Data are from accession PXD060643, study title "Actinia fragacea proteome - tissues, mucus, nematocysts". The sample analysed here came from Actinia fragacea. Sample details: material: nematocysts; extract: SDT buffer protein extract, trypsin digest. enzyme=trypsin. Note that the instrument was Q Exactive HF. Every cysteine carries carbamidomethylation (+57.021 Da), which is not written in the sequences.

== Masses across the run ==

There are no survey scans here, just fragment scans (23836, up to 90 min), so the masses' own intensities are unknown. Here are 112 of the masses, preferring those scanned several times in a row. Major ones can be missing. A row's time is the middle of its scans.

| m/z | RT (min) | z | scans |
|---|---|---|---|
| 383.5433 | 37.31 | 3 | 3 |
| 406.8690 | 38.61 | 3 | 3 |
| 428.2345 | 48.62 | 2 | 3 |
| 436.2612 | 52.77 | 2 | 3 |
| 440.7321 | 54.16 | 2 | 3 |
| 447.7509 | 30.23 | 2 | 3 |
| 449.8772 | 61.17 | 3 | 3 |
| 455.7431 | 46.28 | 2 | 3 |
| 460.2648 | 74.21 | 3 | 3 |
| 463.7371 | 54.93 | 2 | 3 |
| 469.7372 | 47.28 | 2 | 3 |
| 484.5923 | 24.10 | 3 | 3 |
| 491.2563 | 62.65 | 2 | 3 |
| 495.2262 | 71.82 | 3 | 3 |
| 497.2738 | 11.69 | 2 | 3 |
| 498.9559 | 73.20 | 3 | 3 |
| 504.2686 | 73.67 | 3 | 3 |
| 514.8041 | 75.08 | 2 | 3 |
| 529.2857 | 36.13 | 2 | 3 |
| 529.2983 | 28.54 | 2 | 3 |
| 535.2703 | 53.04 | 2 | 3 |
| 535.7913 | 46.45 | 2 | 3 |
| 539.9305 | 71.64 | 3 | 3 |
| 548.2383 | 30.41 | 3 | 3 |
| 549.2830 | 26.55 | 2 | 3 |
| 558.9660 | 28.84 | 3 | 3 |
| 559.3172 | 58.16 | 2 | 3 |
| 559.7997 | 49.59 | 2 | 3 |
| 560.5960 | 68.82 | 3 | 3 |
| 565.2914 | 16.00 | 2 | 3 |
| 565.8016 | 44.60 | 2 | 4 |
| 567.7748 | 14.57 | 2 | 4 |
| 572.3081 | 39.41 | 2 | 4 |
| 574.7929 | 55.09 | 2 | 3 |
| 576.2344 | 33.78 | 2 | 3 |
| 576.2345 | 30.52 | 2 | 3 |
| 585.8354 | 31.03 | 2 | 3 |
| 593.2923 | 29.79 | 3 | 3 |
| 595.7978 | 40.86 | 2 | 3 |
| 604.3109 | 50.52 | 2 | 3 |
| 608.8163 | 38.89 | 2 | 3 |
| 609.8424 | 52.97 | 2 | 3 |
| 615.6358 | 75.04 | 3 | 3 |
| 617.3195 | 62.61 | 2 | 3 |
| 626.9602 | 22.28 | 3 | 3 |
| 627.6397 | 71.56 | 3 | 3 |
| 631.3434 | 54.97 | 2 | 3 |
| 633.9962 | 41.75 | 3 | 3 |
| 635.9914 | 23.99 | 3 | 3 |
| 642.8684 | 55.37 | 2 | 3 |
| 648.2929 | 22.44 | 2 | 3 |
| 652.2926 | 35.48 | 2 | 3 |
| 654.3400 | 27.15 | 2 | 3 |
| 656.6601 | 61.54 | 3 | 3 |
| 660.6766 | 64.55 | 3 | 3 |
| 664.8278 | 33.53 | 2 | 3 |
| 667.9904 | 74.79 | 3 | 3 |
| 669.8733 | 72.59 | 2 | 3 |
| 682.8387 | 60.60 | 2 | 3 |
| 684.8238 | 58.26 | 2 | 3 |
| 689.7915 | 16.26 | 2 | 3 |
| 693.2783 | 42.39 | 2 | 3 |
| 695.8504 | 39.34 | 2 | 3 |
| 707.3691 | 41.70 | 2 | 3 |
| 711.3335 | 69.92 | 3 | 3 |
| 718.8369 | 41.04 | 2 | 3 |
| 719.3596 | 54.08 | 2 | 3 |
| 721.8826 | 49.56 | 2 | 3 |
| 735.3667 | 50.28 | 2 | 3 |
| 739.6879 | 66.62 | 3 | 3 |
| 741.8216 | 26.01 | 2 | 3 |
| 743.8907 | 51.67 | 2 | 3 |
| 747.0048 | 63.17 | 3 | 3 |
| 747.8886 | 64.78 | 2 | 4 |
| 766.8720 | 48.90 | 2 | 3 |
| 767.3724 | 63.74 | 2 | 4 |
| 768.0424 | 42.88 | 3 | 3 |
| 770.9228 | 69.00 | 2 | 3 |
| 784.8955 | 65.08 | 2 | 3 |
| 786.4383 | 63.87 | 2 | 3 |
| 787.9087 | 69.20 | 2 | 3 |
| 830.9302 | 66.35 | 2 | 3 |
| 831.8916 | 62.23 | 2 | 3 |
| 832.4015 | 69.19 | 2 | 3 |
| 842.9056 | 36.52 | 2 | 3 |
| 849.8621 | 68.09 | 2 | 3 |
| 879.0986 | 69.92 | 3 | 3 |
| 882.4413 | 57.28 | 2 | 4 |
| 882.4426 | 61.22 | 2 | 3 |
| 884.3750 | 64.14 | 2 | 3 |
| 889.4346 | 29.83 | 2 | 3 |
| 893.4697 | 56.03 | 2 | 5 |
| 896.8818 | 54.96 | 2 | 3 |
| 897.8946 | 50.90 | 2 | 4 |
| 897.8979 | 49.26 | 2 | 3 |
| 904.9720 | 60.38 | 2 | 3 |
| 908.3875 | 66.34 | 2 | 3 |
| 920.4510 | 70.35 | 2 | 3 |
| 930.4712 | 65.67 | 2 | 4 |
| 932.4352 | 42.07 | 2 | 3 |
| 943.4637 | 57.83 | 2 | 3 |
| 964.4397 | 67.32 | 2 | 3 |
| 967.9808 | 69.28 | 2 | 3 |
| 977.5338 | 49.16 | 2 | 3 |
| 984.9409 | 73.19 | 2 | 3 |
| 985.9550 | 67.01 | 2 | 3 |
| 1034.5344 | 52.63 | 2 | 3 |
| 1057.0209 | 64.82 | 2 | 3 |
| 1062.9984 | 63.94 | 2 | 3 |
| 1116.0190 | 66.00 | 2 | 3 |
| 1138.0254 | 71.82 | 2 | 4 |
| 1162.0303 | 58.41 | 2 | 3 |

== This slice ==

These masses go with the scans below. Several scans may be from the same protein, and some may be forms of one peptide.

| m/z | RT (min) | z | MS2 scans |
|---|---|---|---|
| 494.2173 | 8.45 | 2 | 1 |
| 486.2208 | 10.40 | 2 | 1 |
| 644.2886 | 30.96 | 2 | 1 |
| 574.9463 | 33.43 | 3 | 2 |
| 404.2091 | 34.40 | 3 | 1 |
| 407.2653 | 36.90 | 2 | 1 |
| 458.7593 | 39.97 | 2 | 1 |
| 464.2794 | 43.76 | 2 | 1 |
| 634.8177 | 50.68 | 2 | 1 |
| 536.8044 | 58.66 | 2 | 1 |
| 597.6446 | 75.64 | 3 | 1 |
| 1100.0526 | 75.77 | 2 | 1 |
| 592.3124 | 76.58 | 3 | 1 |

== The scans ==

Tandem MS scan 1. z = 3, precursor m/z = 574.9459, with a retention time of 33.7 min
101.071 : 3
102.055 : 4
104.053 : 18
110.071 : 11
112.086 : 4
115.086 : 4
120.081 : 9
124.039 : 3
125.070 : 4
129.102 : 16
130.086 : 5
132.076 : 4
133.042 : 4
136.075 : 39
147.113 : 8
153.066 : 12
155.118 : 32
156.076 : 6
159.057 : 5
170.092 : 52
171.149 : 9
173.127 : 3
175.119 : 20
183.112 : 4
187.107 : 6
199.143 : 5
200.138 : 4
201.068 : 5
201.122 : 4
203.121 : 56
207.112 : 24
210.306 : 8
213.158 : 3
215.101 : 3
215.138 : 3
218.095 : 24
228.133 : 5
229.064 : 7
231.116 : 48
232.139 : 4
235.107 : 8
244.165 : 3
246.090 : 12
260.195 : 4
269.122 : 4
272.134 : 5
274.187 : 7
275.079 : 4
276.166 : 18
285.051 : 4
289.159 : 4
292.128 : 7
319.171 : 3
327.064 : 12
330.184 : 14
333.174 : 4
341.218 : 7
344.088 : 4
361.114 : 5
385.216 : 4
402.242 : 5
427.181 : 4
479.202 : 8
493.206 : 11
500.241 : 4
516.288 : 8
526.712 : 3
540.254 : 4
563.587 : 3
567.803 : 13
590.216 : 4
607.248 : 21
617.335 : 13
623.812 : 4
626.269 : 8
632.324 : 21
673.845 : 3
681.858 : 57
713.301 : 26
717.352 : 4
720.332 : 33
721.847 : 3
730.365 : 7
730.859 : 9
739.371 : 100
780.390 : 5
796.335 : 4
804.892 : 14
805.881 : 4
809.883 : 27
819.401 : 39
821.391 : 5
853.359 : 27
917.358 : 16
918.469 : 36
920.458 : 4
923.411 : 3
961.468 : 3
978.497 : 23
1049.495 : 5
Matched peaks:
* 175.12 = y1
* 289.16 = y2
* 402.24 = y3
* 516.29 = y4
* 617.34 = y5
* 780.39 = y6
* 978.50 = y8
* 567.80 = y9++
* 632.32 = y10++
* 681.86 = y11++
* 739.37 = y12++
* 804.89 = y13++
* 246.09 = b2
* 361.11 = b3
* 272.13 = y2-NH3
* 385.22 = y3-NH3
* 961.47 = y8-NH3
* 623.81 = y10-NH3++
* 730.37 = y12-H2O++
* 730.86 = y12-NH3++
* 229.06 = b2-NH3
* 344.09 = b3-NH3
* 218.10 = a2
* 102.06 = immonium E
* 104.05 = immonium M
* 112.09 = immonium R-NH3
* 136.08 = immonium Y
Putative peptide: NMDVERPTYTNLNR, 0.99
From: a variant or close relative of Tubulin alpha chain (LOC116296994, A0A6P8HZX0, Actinia tenebrosa)

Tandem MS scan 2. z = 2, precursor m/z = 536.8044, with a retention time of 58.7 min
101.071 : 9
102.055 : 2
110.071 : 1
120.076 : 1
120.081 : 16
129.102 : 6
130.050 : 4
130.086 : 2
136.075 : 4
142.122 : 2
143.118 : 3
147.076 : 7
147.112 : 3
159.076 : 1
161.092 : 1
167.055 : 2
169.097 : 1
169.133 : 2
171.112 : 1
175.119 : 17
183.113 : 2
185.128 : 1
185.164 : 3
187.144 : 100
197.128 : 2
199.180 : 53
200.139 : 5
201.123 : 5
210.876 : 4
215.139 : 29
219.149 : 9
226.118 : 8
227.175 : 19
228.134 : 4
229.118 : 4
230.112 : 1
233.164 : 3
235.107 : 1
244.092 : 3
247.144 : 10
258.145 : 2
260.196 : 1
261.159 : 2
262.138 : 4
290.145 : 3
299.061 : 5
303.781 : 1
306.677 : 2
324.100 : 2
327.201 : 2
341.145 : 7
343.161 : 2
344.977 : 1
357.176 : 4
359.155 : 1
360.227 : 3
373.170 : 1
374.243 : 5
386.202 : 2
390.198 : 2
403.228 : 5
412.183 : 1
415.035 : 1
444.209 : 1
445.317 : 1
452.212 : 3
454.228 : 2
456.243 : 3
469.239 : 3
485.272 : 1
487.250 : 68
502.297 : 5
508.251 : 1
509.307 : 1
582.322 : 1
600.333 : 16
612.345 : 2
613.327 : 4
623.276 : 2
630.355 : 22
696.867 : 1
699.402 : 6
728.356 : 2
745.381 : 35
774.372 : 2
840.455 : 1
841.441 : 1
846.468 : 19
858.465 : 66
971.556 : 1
Matched peaks:
* 175.12 = y1
* 290.15 = y2
* 403.23 = y3
* 502.30 = y4
* 630.36 = y5
* 745.38 = y6
* 858.47 = y7
* 971.56 = y8
* 215.14 = b2
* 386.20 = y3-NH3
* 485.27 = y4-NH3
* 612.35 = y5-H2O
* 613.33 = y5-NH3
* 306.68 = y5-H2O++
* 728.36 = y6-NH3
* 840.46 = y7-H2O
* 841.44 = y7-NH3
* 197.13 = b2-H2O
* 187.14 = a2
* 199.18 = internal-II-CO
* 200.14 = internal-QV-CO
* 201.12 = internal-ID-CO
* 227.18 = internal-II
* 228.13 = internal-QV
* 229.12 = internal-ID
* 244.09 = internal-DQ
* 343.16 = internal-DQV
* 357.18 = internal-IDQ
* 456.24 = internal-IDQV
* 101.07 = immonium Q
Putative peptide: TIIDQVLDR, 0.99
From: a variant or close relative of Tubulin alpha chain (LOC116296994, A0A6P8HZX0, Actinia tenebrosa)

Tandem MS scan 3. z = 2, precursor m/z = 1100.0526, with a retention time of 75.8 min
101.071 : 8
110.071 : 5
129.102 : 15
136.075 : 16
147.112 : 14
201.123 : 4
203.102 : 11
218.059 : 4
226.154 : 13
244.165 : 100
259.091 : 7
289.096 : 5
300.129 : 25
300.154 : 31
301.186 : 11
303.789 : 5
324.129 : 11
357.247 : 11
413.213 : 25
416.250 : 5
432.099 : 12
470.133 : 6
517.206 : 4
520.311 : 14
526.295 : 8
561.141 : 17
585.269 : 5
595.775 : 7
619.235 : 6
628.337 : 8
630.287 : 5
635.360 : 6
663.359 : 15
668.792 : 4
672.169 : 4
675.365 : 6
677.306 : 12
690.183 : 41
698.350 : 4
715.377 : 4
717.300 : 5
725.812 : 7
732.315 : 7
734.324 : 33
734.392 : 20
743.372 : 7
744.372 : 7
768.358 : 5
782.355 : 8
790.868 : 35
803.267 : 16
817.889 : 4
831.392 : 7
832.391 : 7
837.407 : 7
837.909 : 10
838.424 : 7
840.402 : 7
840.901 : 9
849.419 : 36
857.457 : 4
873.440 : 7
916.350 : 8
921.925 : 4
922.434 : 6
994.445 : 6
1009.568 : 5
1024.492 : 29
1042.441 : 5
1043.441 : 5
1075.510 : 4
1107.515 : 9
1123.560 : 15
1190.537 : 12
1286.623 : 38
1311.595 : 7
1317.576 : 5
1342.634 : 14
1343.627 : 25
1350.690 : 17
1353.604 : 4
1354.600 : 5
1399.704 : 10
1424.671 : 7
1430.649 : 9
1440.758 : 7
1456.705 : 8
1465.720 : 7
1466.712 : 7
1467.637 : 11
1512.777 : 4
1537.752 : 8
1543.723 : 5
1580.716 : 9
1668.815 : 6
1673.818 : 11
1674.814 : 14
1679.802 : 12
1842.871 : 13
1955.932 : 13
Matched peaks: no ion series assigned
Putative peptide: none found

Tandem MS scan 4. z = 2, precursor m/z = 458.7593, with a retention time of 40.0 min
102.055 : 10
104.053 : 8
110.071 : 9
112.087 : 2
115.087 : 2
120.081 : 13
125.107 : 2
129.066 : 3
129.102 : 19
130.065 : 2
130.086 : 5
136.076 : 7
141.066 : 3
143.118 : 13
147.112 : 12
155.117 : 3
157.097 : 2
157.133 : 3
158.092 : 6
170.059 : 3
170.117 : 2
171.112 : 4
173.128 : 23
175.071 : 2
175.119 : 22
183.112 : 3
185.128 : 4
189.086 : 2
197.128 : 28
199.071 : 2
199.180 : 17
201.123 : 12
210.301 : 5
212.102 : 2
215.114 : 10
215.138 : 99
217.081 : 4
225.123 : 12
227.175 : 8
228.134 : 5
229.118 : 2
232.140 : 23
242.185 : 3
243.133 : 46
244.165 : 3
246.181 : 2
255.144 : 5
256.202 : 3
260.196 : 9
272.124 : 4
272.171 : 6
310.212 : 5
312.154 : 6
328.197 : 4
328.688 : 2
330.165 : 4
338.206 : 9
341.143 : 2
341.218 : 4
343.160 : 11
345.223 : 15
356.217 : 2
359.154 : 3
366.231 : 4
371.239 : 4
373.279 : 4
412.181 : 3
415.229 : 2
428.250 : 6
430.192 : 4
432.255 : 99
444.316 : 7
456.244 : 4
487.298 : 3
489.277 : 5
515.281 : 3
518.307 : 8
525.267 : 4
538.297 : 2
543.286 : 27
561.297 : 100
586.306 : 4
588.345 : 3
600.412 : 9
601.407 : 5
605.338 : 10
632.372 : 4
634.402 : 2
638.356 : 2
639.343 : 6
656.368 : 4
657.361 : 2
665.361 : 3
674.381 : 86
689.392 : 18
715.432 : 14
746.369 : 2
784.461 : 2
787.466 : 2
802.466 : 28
Matched peaks:
* 175.12 = y1
* 232.14 = y2
* 345.22 = y3
* 432.26 = y4
* 561.30 = y5
* 674.38 = y6
* 787.47 = y7
* 243.13 = b2
* 356.22 = b3
* 158.09 = y1-NH3
* 215.11 = y2-NH3
* 328.20 = y3-NH3
* 415.23 = y4-NH3
* 543.29 = y5-H2O
* 656.37 = y6-H2O
* 657.36 = y6-NH3
* 328.69 = y6-H2O++
* 225.12 = b2-H2O
* 338.21 = b3-H2O
* 102.06 = a1
* 215.14 = a2
* 143.12 = internal-IG-CO
* 171.11 = internal-IG
* 189.09 = internal-ES-CO
* 199.07 = internal-ES-H2O
* 199.18 = internal-LL-CO
* 217.08 = internal-ES
* 227.18 = internal-LL
* 312.15 = internal-LES-H2O
* 330.17 = internal-LES
* 112.09 = immonium R-NH3
Putative peptide: ELLESIGR, 0.99
From: Uncharacterized protein LOC116307503 (LOC116307503, A0A6P8J264, Actinia tenebrosa)
Probable co-eluting peptide: LSDGVAILK (2+), giving y1 147.11, b2 201.12, y2 260.20, y3 373.28, y4 444.32, y7 715.43, y8 802.47

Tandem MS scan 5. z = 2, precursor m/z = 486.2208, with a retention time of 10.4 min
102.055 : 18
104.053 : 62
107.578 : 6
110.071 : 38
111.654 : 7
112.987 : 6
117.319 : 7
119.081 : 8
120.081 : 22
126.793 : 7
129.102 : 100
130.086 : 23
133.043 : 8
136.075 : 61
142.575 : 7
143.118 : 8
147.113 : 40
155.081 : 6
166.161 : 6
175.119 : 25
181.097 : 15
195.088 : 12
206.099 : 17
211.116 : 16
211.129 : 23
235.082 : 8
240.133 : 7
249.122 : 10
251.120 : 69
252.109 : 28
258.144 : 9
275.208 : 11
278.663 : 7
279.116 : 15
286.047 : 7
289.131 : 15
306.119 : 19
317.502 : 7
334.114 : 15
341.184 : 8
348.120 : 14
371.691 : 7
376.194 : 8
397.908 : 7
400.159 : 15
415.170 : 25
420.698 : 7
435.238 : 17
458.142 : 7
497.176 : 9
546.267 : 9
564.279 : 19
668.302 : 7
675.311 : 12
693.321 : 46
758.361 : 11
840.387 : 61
Matched peaks:
* 147.11 = y1
* 275.21 = y2
* 435.24 = y3
* 564.28 = y4
* 693.32 = y5
* 840.39 = y6
* 420.70 = y6++
* 279.12 = b2
* 129.10 = y1-H2O
* 130.09 = y1-NH3
* 546.27 = y4-H2O
* 675.31 = y5-H2O
* 251.12 = a2
* 102.06 = immonium E
* 104.05 = immonium M
* 120.08 = immonium F
* 133.04 = immonium C(cam)
Putative peptide: MFEECKK, 0.99
From: Uncharacterized protein LOC116305510 (LOC116305510, A0A6P8IZY8, Actinia tenebrosa)

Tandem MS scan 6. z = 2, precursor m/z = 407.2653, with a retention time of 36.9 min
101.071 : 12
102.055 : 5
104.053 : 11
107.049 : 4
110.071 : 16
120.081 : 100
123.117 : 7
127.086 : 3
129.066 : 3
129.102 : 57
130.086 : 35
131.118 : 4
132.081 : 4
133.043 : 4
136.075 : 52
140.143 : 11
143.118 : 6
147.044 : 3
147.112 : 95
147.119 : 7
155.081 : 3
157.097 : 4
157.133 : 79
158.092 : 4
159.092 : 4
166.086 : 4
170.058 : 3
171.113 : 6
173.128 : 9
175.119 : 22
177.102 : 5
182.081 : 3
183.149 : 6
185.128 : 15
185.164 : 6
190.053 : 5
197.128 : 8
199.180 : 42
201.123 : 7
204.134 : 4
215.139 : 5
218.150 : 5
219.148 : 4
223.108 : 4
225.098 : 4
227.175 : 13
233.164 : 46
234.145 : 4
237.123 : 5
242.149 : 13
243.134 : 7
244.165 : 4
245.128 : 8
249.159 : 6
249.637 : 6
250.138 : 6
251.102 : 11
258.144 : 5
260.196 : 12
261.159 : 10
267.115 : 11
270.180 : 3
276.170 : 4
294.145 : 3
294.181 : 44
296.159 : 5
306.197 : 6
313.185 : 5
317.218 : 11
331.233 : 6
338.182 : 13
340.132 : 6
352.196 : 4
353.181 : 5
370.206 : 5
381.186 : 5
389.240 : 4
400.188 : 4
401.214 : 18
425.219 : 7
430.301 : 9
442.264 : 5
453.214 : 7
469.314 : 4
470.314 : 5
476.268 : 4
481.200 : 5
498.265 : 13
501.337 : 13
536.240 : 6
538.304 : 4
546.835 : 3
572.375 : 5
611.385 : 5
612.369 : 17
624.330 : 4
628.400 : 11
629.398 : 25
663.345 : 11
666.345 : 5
Matched peaks:
* 147.11 = y1
* 260.20 = y2
* 317.22 = y3
* 430.30 = y4
* 501.34 = y5
* 629.40 = y6
* 185.13 = b2
* 313.19 = b3
* 129.10 = y1-H2O
* 130.09 = y1-NH3
* 612.37 = y6-NH3
* 296.16 = b3-NH3
* 157.13 = a2
* 242.15 = internal-ALG
* 370.21 = internal-QALG
* 101.07 = immonium Q
Putative peptide: ALQALGLK, 0.99
From: Splicing factor 3A subunit 3-like (LOC116306801, A0A6P8IZZ4, Actinia tenebrosa)

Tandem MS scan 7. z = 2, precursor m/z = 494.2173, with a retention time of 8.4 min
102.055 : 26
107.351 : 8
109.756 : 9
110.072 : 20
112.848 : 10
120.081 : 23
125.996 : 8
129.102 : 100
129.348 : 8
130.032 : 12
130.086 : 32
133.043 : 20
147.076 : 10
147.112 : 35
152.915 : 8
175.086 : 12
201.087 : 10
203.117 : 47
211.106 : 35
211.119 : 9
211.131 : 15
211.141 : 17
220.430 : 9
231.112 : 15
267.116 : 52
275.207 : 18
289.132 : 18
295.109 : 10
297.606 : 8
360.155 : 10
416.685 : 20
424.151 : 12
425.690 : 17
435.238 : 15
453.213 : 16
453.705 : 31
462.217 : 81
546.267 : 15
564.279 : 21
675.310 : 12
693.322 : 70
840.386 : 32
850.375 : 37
Compared with scan 5, the neutral mass is about 15.99 Da heavier. Recurring here: that scan's y1, y2, y3, y4, y5 and y6. Moved by the same mass: that scan's b2 to 295.11.
Matched peaks:
* 147.11 = y1
* 275.21 = y2
* 435.24 = y3
* 564.28 = y4
* 693.32 = y5
* 840.39 = y6
* 295.11 = b2
* 424.15 = b3
* 129.10 = y1-H2O
* 130.09 = y1-NH3
* 546.27 = y4-H2O
* 675.31 = y5-H2O
* 231.11 = b2-CH4SO
* 360.16 = b3-CH4SO
* 267.12 = a2
* 462.22 = precursor-CH4SO++
* 102.06 = immonium E
* 120.08 = immonium F
* 133.04 = immonium C(cam)
Putative peptide: M[+15.9949]FEECKK, 0.99
From: Uncharacterized protein LOC116305510 (LOC116305510, A0A6P8IZY8, Actinia tenebrosa)

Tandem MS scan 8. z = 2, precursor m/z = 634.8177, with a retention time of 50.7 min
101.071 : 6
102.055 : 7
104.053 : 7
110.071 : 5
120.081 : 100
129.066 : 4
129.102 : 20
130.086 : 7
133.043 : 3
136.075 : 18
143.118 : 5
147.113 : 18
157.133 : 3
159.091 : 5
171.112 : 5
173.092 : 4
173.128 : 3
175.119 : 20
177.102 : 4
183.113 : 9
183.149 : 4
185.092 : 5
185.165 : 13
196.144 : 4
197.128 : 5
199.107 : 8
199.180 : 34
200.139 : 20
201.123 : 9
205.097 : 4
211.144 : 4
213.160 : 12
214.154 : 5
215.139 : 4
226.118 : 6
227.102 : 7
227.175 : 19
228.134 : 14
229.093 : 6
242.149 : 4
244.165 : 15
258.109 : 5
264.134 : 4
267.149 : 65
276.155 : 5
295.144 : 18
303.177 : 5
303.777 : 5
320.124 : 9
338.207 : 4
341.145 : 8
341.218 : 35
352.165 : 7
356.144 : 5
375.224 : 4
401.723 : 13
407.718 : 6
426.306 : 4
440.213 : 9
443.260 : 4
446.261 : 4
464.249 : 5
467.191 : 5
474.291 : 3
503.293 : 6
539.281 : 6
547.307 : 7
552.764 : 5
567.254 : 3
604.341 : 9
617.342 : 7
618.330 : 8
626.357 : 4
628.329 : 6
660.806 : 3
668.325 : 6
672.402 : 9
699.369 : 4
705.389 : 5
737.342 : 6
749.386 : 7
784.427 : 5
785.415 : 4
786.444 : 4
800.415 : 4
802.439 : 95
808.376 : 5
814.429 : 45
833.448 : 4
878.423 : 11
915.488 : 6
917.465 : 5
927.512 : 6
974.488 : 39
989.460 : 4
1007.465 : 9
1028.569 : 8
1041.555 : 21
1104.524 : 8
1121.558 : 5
Matched peaks:
* 175.12 = y1
* 303.18 = y3
* 503.29 = y5
* 604.34 = y6
* 705.39 = y7
* 802.44 = y8
* 401.72 = y8++
* 917.47 = y9
* 974.49 = y10
* 1121.56 = y11
* 295.14 = b2
* 352.17 = b3
* 467.19 = b4
* 784.43 = y8-H2O
* 785.42 = y8-NH3
* 1104.52 = y11-NH3
* 552.76 = y11-NH3++
* 267.15 = a2
* 242.15 = internal-LGA
* 320.12 = internal-FGD
* 120.08 = immonium F
Putative peptide: FFGDPTTSLGAR, 0.99
From: Metalloendopeptidase (LOC116293897, A0A6P8HLH9, Actinia tenebrosa)
Probable co-eluting peptide: LINLPQDVVEK (2+), giving y1 147.11, b2 227.18, y2 276.16, b3 341.22, y3 375.22, y4 474.29, y7 814.43, y8 927.51, y9 1041.56

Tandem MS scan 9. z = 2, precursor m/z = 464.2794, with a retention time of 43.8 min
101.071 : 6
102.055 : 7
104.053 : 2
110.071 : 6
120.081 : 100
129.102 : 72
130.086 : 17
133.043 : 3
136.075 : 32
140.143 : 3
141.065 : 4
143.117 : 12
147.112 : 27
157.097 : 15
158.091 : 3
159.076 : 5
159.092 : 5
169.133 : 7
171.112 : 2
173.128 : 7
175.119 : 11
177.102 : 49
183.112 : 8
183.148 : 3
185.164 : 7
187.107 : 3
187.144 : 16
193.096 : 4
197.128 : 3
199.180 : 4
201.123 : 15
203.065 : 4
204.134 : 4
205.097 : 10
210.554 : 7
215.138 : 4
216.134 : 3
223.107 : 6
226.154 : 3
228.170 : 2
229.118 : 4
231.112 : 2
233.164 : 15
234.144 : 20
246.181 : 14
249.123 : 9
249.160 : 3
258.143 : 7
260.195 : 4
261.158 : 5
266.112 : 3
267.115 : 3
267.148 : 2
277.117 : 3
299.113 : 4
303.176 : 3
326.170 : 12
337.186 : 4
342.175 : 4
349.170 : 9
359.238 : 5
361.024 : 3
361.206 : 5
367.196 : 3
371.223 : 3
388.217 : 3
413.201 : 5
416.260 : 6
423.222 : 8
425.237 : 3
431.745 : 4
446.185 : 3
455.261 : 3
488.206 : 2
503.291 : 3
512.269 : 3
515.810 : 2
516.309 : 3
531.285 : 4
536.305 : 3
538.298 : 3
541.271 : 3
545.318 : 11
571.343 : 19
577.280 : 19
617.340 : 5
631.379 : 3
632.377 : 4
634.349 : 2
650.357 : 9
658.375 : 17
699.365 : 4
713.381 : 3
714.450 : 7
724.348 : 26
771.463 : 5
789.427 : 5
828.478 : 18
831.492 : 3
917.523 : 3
Matched peaks:
* 147.11 = y1
* 246.18 = y2
* 361.21 = y3
* 571.34 = y5
* 658.38 = y6
* 771.46 = y7
* 828.48 = y8
* 157.10 = b2
* 130.09 = y1-NH3
* 228.17 = y2-H2O
* 129.10 = a2
* 258.14 = internal-GLS
* 326.17 = internal-PLD
* 413.20 = internal-SPLD
* 425.24 = internal-PLDV
Putative peptide: VGLSPLDVK, 0.99
From: Metalloendopeptidase (LOC116293897, A0A6P8HLH9, Actinia tenebrosa)

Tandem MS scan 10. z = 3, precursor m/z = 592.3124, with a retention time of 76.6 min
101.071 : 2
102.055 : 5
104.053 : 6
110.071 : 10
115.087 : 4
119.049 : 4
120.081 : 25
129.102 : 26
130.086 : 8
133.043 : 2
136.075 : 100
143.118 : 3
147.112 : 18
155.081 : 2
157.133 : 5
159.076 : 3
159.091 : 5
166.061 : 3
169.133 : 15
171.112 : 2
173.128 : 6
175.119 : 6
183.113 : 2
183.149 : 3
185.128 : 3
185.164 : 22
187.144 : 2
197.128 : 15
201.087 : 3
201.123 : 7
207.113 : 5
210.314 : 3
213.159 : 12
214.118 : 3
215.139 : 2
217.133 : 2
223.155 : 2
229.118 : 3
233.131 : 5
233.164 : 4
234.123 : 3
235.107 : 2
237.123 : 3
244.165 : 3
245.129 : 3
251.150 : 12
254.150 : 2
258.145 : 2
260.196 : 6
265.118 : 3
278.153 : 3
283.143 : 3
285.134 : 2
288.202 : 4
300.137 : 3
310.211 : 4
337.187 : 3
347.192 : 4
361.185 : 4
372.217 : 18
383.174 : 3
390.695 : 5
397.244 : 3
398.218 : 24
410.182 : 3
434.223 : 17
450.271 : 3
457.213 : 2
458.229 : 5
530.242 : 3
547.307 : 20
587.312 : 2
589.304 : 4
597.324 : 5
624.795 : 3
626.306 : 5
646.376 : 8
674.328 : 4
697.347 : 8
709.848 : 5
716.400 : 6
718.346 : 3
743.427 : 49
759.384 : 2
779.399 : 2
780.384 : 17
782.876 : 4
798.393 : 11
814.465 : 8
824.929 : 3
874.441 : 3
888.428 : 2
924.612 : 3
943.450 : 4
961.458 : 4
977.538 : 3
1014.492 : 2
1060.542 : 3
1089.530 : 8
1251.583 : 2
Matched peaks:
* 147.11 = y1
* 347.19 = y3
* 434.22 = y4
* 547.31 = y5
* 646.38 = y6
* 743.43 = y7
* 372.22 = y7++
* 814.47 = y8
* 251.15 = b2
* 398.22 = b3
* 626.31 = b5
* 697.35 = b6
* 798.39 = b7
* 961.46 = b8
* 129.10 = y1-H2O
* 130.09 = y1-NH3
* 258.15 = y2-H2O
* 780.38 = b7-H2O
* 390.70 = b7-H2O++
* 943.45 = b8-H2O
* 1014.49 = b9-H2O
* 223.16 = a2
* 159.08 = internal-SA
* 169.13 = internal-PV-CO
* 173.13 = internal-IS-CO
* 183.11 = internal-IS-H2O
* 185.16 = internal-VI-CO
* 197.13 = internal-PV
* 201.09 = internal-AE
* 201.12 = internal-IS
* 207.11 = internal-YA-CO
* 213.16 = internal-VI
* 217.13 = internal-FP-CO
* 235.11 = internal-YA
* 237.12 = internal-TY-CO
* 245.13 = internal-FP
* 265.12 = internal-TY
* 285.13 = internal-HF
* 300.14 = internal-PMA
* 310.21 = internal-PVI
* 397.24 = internal-PVIS
* 597.32 = internal-PVISAE
* 102.06 = immonium E
* 104.05 = immonium M
* 110.07 = immonium H
* 120.08 = immonium F
* 136.08 = immonium Y
Putative peptide: IHFPMATYAPVISAEK, 0.99
From: a variant or close relative of Tubulin alpha chain (LOC116296994, A0A6P8HZX0, Actinia tenebrosa)

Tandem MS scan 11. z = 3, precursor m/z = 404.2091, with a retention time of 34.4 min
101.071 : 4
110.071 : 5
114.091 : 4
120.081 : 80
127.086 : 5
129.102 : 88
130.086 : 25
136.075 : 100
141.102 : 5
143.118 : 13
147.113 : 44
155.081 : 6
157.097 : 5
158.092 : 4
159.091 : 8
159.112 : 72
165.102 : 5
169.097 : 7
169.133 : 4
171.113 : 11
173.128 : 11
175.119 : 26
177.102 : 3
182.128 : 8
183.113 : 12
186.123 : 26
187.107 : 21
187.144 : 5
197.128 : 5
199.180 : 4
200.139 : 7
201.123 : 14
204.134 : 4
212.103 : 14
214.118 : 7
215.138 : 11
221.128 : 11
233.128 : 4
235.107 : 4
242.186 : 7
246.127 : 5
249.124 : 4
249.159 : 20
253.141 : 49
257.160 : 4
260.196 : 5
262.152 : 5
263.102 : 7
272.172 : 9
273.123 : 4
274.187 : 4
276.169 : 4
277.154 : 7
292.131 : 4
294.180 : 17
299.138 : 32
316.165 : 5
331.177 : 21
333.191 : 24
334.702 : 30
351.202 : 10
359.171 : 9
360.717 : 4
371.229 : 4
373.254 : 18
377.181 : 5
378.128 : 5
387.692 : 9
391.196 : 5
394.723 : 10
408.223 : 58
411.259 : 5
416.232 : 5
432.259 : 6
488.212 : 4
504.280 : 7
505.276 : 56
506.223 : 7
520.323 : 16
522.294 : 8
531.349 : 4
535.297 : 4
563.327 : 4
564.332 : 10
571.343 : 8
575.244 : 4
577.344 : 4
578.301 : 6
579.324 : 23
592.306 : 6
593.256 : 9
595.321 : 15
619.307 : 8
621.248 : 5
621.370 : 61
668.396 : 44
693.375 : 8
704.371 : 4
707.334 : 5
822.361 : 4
Matched peaks:
* 147.11 = y1
* 294.18 = y2
* 351.20 = y3
* 408.22 = y4
* 505.28 = y5
* 253.14 = y5++
* 592.31 = y6
* 707.33 = y7
* 822.36 = y8
* 242.19 = b2
* 504.28 = b4
* 619.31 = b5
* 129.10 = y1-H2O
* 130.09 = y1-NH3
* 276.17 = y2-H2O
* 277.15 = y2-NH3
* 333.19 = y3-H2O
* 391.20 = y4-NH3
* 186.12 = b3-H2O++
* 212.10 = internal-PGG
* 359.17 = internal-PGGF
* 378.13 = internal-FDD
* 506.22 = internal-KFDD
* 120.08 = immonium F
Putative peptide: IKFDDSPGGFK, 0.99
From: Uncharacterized protein LOC116305510 (LOC116305510, A0A6P8IZY8, Actinia tenebrosa)

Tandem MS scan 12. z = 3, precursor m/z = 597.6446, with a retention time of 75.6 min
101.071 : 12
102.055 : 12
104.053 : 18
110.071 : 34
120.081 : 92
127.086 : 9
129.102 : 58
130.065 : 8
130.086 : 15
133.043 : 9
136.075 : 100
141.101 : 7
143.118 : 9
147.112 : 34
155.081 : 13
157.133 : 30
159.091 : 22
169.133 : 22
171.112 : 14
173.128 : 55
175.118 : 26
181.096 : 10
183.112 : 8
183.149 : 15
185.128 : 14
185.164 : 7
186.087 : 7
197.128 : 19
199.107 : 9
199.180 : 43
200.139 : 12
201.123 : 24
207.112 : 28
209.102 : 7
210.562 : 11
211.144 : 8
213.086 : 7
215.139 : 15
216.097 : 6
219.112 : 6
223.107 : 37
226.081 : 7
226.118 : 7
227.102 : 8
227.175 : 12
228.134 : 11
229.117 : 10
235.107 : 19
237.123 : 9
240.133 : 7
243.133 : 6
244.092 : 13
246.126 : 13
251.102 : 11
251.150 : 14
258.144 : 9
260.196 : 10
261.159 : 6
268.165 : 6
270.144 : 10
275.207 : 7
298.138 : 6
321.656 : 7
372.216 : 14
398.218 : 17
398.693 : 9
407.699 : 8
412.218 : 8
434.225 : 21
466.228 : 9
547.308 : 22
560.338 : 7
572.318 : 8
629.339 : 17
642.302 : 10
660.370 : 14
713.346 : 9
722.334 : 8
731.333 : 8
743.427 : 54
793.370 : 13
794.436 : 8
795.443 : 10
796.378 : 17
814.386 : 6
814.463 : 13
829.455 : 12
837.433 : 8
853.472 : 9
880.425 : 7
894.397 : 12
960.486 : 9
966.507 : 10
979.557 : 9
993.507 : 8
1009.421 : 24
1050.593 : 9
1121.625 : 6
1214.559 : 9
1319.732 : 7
Relative to scan 10, the neutral mass is about 16.00 Da heavier. Recurring here: scan 10's b2, b3, y1, y4, y5, y7, y7++ and y8. Moved by the same mass: that scan's b5 to 642.30, b6 to 713.35, b7 to 814.39.
Matched peaks:
* 147.11 = y1
* 434.23 = y4
* 547.31 = y5
* 743.43 = y7
* 372.22 = y7++
* 814.46 = y8
* 251.15 = b2
* 398.22 = b3
* 642.30 = b5
* 321.66 = b5++
* 713.35 = b6
* 814.39 = b7
* 407.70 = b7++
* 129.10 = y1-H2O
* 130.09 = y1-NH3
* 258.14 = y2-H2O
* 209.10 = y4-NH3++
* 629.34 = y6-NH3
* 960.49 = y9-NH3
* 796.38 = b7-H2O
* 398.69 = b7-H2O++
* 268.17 = internal-APV
* 102.06 = immonium E
* 104.05 = immonium M
* 110.07 = immonium H
* 120.08 = immonium F
* 136.08 = immonium Y
Putative peptide: IHFPM[+15.9949]ATYAPVISAEK, 0.99
From: a variant or close relative of Tubulin alpha chain (LOC116296994, A0A6P8HZX0, Actinia tenebrosa)

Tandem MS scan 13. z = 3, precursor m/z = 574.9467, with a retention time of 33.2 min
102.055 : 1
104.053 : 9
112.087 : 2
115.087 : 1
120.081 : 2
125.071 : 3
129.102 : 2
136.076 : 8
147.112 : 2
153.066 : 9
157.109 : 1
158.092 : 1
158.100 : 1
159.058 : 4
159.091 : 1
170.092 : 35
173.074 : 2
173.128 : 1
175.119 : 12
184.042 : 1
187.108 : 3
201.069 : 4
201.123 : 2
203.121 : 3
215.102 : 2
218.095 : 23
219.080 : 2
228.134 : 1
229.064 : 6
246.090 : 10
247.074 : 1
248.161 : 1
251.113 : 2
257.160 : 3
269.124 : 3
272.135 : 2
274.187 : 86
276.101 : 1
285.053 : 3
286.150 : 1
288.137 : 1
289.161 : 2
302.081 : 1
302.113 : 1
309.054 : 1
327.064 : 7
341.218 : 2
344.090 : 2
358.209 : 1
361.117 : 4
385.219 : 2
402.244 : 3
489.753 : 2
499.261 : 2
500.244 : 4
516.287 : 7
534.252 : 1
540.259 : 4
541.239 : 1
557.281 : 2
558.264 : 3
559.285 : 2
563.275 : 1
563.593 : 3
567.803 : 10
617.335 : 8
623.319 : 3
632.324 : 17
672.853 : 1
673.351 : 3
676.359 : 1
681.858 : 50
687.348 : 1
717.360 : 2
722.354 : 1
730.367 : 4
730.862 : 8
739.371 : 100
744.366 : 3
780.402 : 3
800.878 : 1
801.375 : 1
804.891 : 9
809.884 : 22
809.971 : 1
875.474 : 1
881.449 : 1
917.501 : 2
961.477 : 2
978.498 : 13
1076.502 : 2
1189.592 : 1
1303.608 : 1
The same precursor as scan 1. Recurring here: scan 1's y5, y6, y8, y9++, y10++, y11++, y12++ and y13++.
Matched peaks:
* 175.12 = y1
* 289.16 = y2
* 402.24 = y3
* 516.29 = y4
* 617.34 = y5
* 780.40 = y6
* 881.45 = y7
* 978.50 = y8
* 489.75 = y8++
* 567.80 = y9++
* 632.32 = y10++
* 681.86 = y11++
* 739.37 = y12++
* 804.89 = y13++
* 246.09 = b2
* 361.12 = b3
* 157.11 = y1-H2O
* 158.09 = y1-NH3
* 272.14 = y2-NH3
* 385.22 = y3-NH3
* 499.26 = y4-NH3
* 961.48 = y8-NH3
* 559.29 = y9-NH3++
* 623.32 = y10-H2O++
* 672.85 = y11-H2O++
* 673.35 = y11-NH3++
* 730.37 = y12-H2O++
* 730.86 = y12-NH3++
* 229.06 = b2-NH3
* 344.09 = b3-NH3
* 218.10 = a2
* 187.11 = internal-DV-CO
* 215.10 = internal-DV
* 219.08 = internal-MD-CO
* 228.13 = internal-NL
* 247.07 = internal-MD
* 286.15 = internal-ER
* 500.24 = internal-DVER
* 102.06 = immonium E
* 104.05 = immonium M
* 112.09 = immonium R-NH3
* 136.08 = immonium Y
Putative peptide: NMDVERPTYTNLNR, 0.99
From: a variant or close relative of Tubulin alpha chain (LOC116296994, A0A6P8HZX0, Actinia tenebrosa)

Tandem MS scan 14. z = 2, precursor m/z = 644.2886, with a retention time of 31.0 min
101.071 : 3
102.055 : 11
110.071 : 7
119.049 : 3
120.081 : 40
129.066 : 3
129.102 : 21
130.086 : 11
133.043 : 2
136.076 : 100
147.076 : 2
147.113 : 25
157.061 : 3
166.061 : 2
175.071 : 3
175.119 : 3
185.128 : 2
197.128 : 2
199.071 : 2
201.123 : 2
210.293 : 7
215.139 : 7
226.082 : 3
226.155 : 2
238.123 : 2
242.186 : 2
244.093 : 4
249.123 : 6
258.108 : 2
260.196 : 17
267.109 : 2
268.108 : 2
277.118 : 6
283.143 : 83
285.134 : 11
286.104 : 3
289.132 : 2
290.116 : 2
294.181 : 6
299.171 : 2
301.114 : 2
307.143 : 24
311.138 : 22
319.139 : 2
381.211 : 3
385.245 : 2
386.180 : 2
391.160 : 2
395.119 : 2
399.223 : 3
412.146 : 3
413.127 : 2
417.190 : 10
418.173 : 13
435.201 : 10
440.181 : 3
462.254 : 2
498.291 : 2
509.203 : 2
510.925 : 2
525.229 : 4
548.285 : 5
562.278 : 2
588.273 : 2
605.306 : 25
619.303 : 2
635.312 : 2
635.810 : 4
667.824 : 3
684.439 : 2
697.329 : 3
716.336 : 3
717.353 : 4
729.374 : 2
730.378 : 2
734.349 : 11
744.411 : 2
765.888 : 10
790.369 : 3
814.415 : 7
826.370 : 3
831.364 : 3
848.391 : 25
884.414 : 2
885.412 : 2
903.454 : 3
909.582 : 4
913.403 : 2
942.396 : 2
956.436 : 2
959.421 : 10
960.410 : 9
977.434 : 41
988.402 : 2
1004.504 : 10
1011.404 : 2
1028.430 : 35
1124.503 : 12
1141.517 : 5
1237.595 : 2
Matched peaks: no ion series assigned
Putative peptide: no peptide assigned

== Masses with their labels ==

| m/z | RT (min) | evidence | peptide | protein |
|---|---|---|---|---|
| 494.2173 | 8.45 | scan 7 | M[+15.9949]FEECKK | Uncharacterized protein LOC116305510 (A0A6P8IZY8) |
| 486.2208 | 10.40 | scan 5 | MFEECKK | Uncharacterized protein LOC116305510 (A0A6P8IZY8) |
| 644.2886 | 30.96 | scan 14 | unassigned | - |
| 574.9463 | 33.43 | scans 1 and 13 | NMDVERPTYTNLNR | a variant or close relative of Tubulin alpha chain (A0A6P8HZX0) |
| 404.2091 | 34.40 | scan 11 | IKFDDSPGGFK | Uncharacterized protein LOC116305510 (A0A6P8IZY8) |
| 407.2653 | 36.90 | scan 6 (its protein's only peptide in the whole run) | ALQALGLK | Splicing factor 3A subunit 3-like (A0A6P8IZZ4) (rests on one peptide) |
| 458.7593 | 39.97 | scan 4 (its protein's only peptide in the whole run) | ELLESIGR | Uncharacterized protein LOC116307503 (A0A6P8J264) (rests on one peptide) |
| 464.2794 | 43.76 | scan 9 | VGLSPLDVK | Metalloendopeptidase (A0A6P8HLH9) |
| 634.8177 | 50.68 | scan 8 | FFGDPTTSLGAR | Metalloendopeptidase (A0A6P8HLH9) |
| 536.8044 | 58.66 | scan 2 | TIIDQVLDR | a variant or close relative of Tubulin alpha chain (A0A6P8HZX0) |
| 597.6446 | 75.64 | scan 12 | IHFPM[+15.9949]ATYAPVISAEK | a variant or close relative of Tubulin alpha chain (A0A6P8HZX0) |
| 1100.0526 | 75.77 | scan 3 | unassigned | - |
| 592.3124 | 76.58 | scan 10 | IHFPMATYAPVISAEK | a variant or close relative of Tubulin alpha chain (A0A6P8HZX0) |

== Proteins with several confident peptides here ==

- Scans 1, 2, 10, 12 and 13: 3 peptides of Tubulin alpha chain (LOC116296994, A0A6P8HZX0, Actinia tenebrosa) or of its close relatives.
- Scans 5, 7 and 11: 2 peptides of Uncharacterized protein LOC116305510 (LOC116305510, A0A6P8IZY8, Actinia tenebrosa). These scans cover residues 168-178 and 180-186 of its 285 residues.
- Scans 8 and 9: 2 peptides of Metalloendopeptidase (LOC116293897, A0A6P8HLH9, Actinia tenebrosa). These scans cover residues 47-58 and 237-245 of its 436 residues.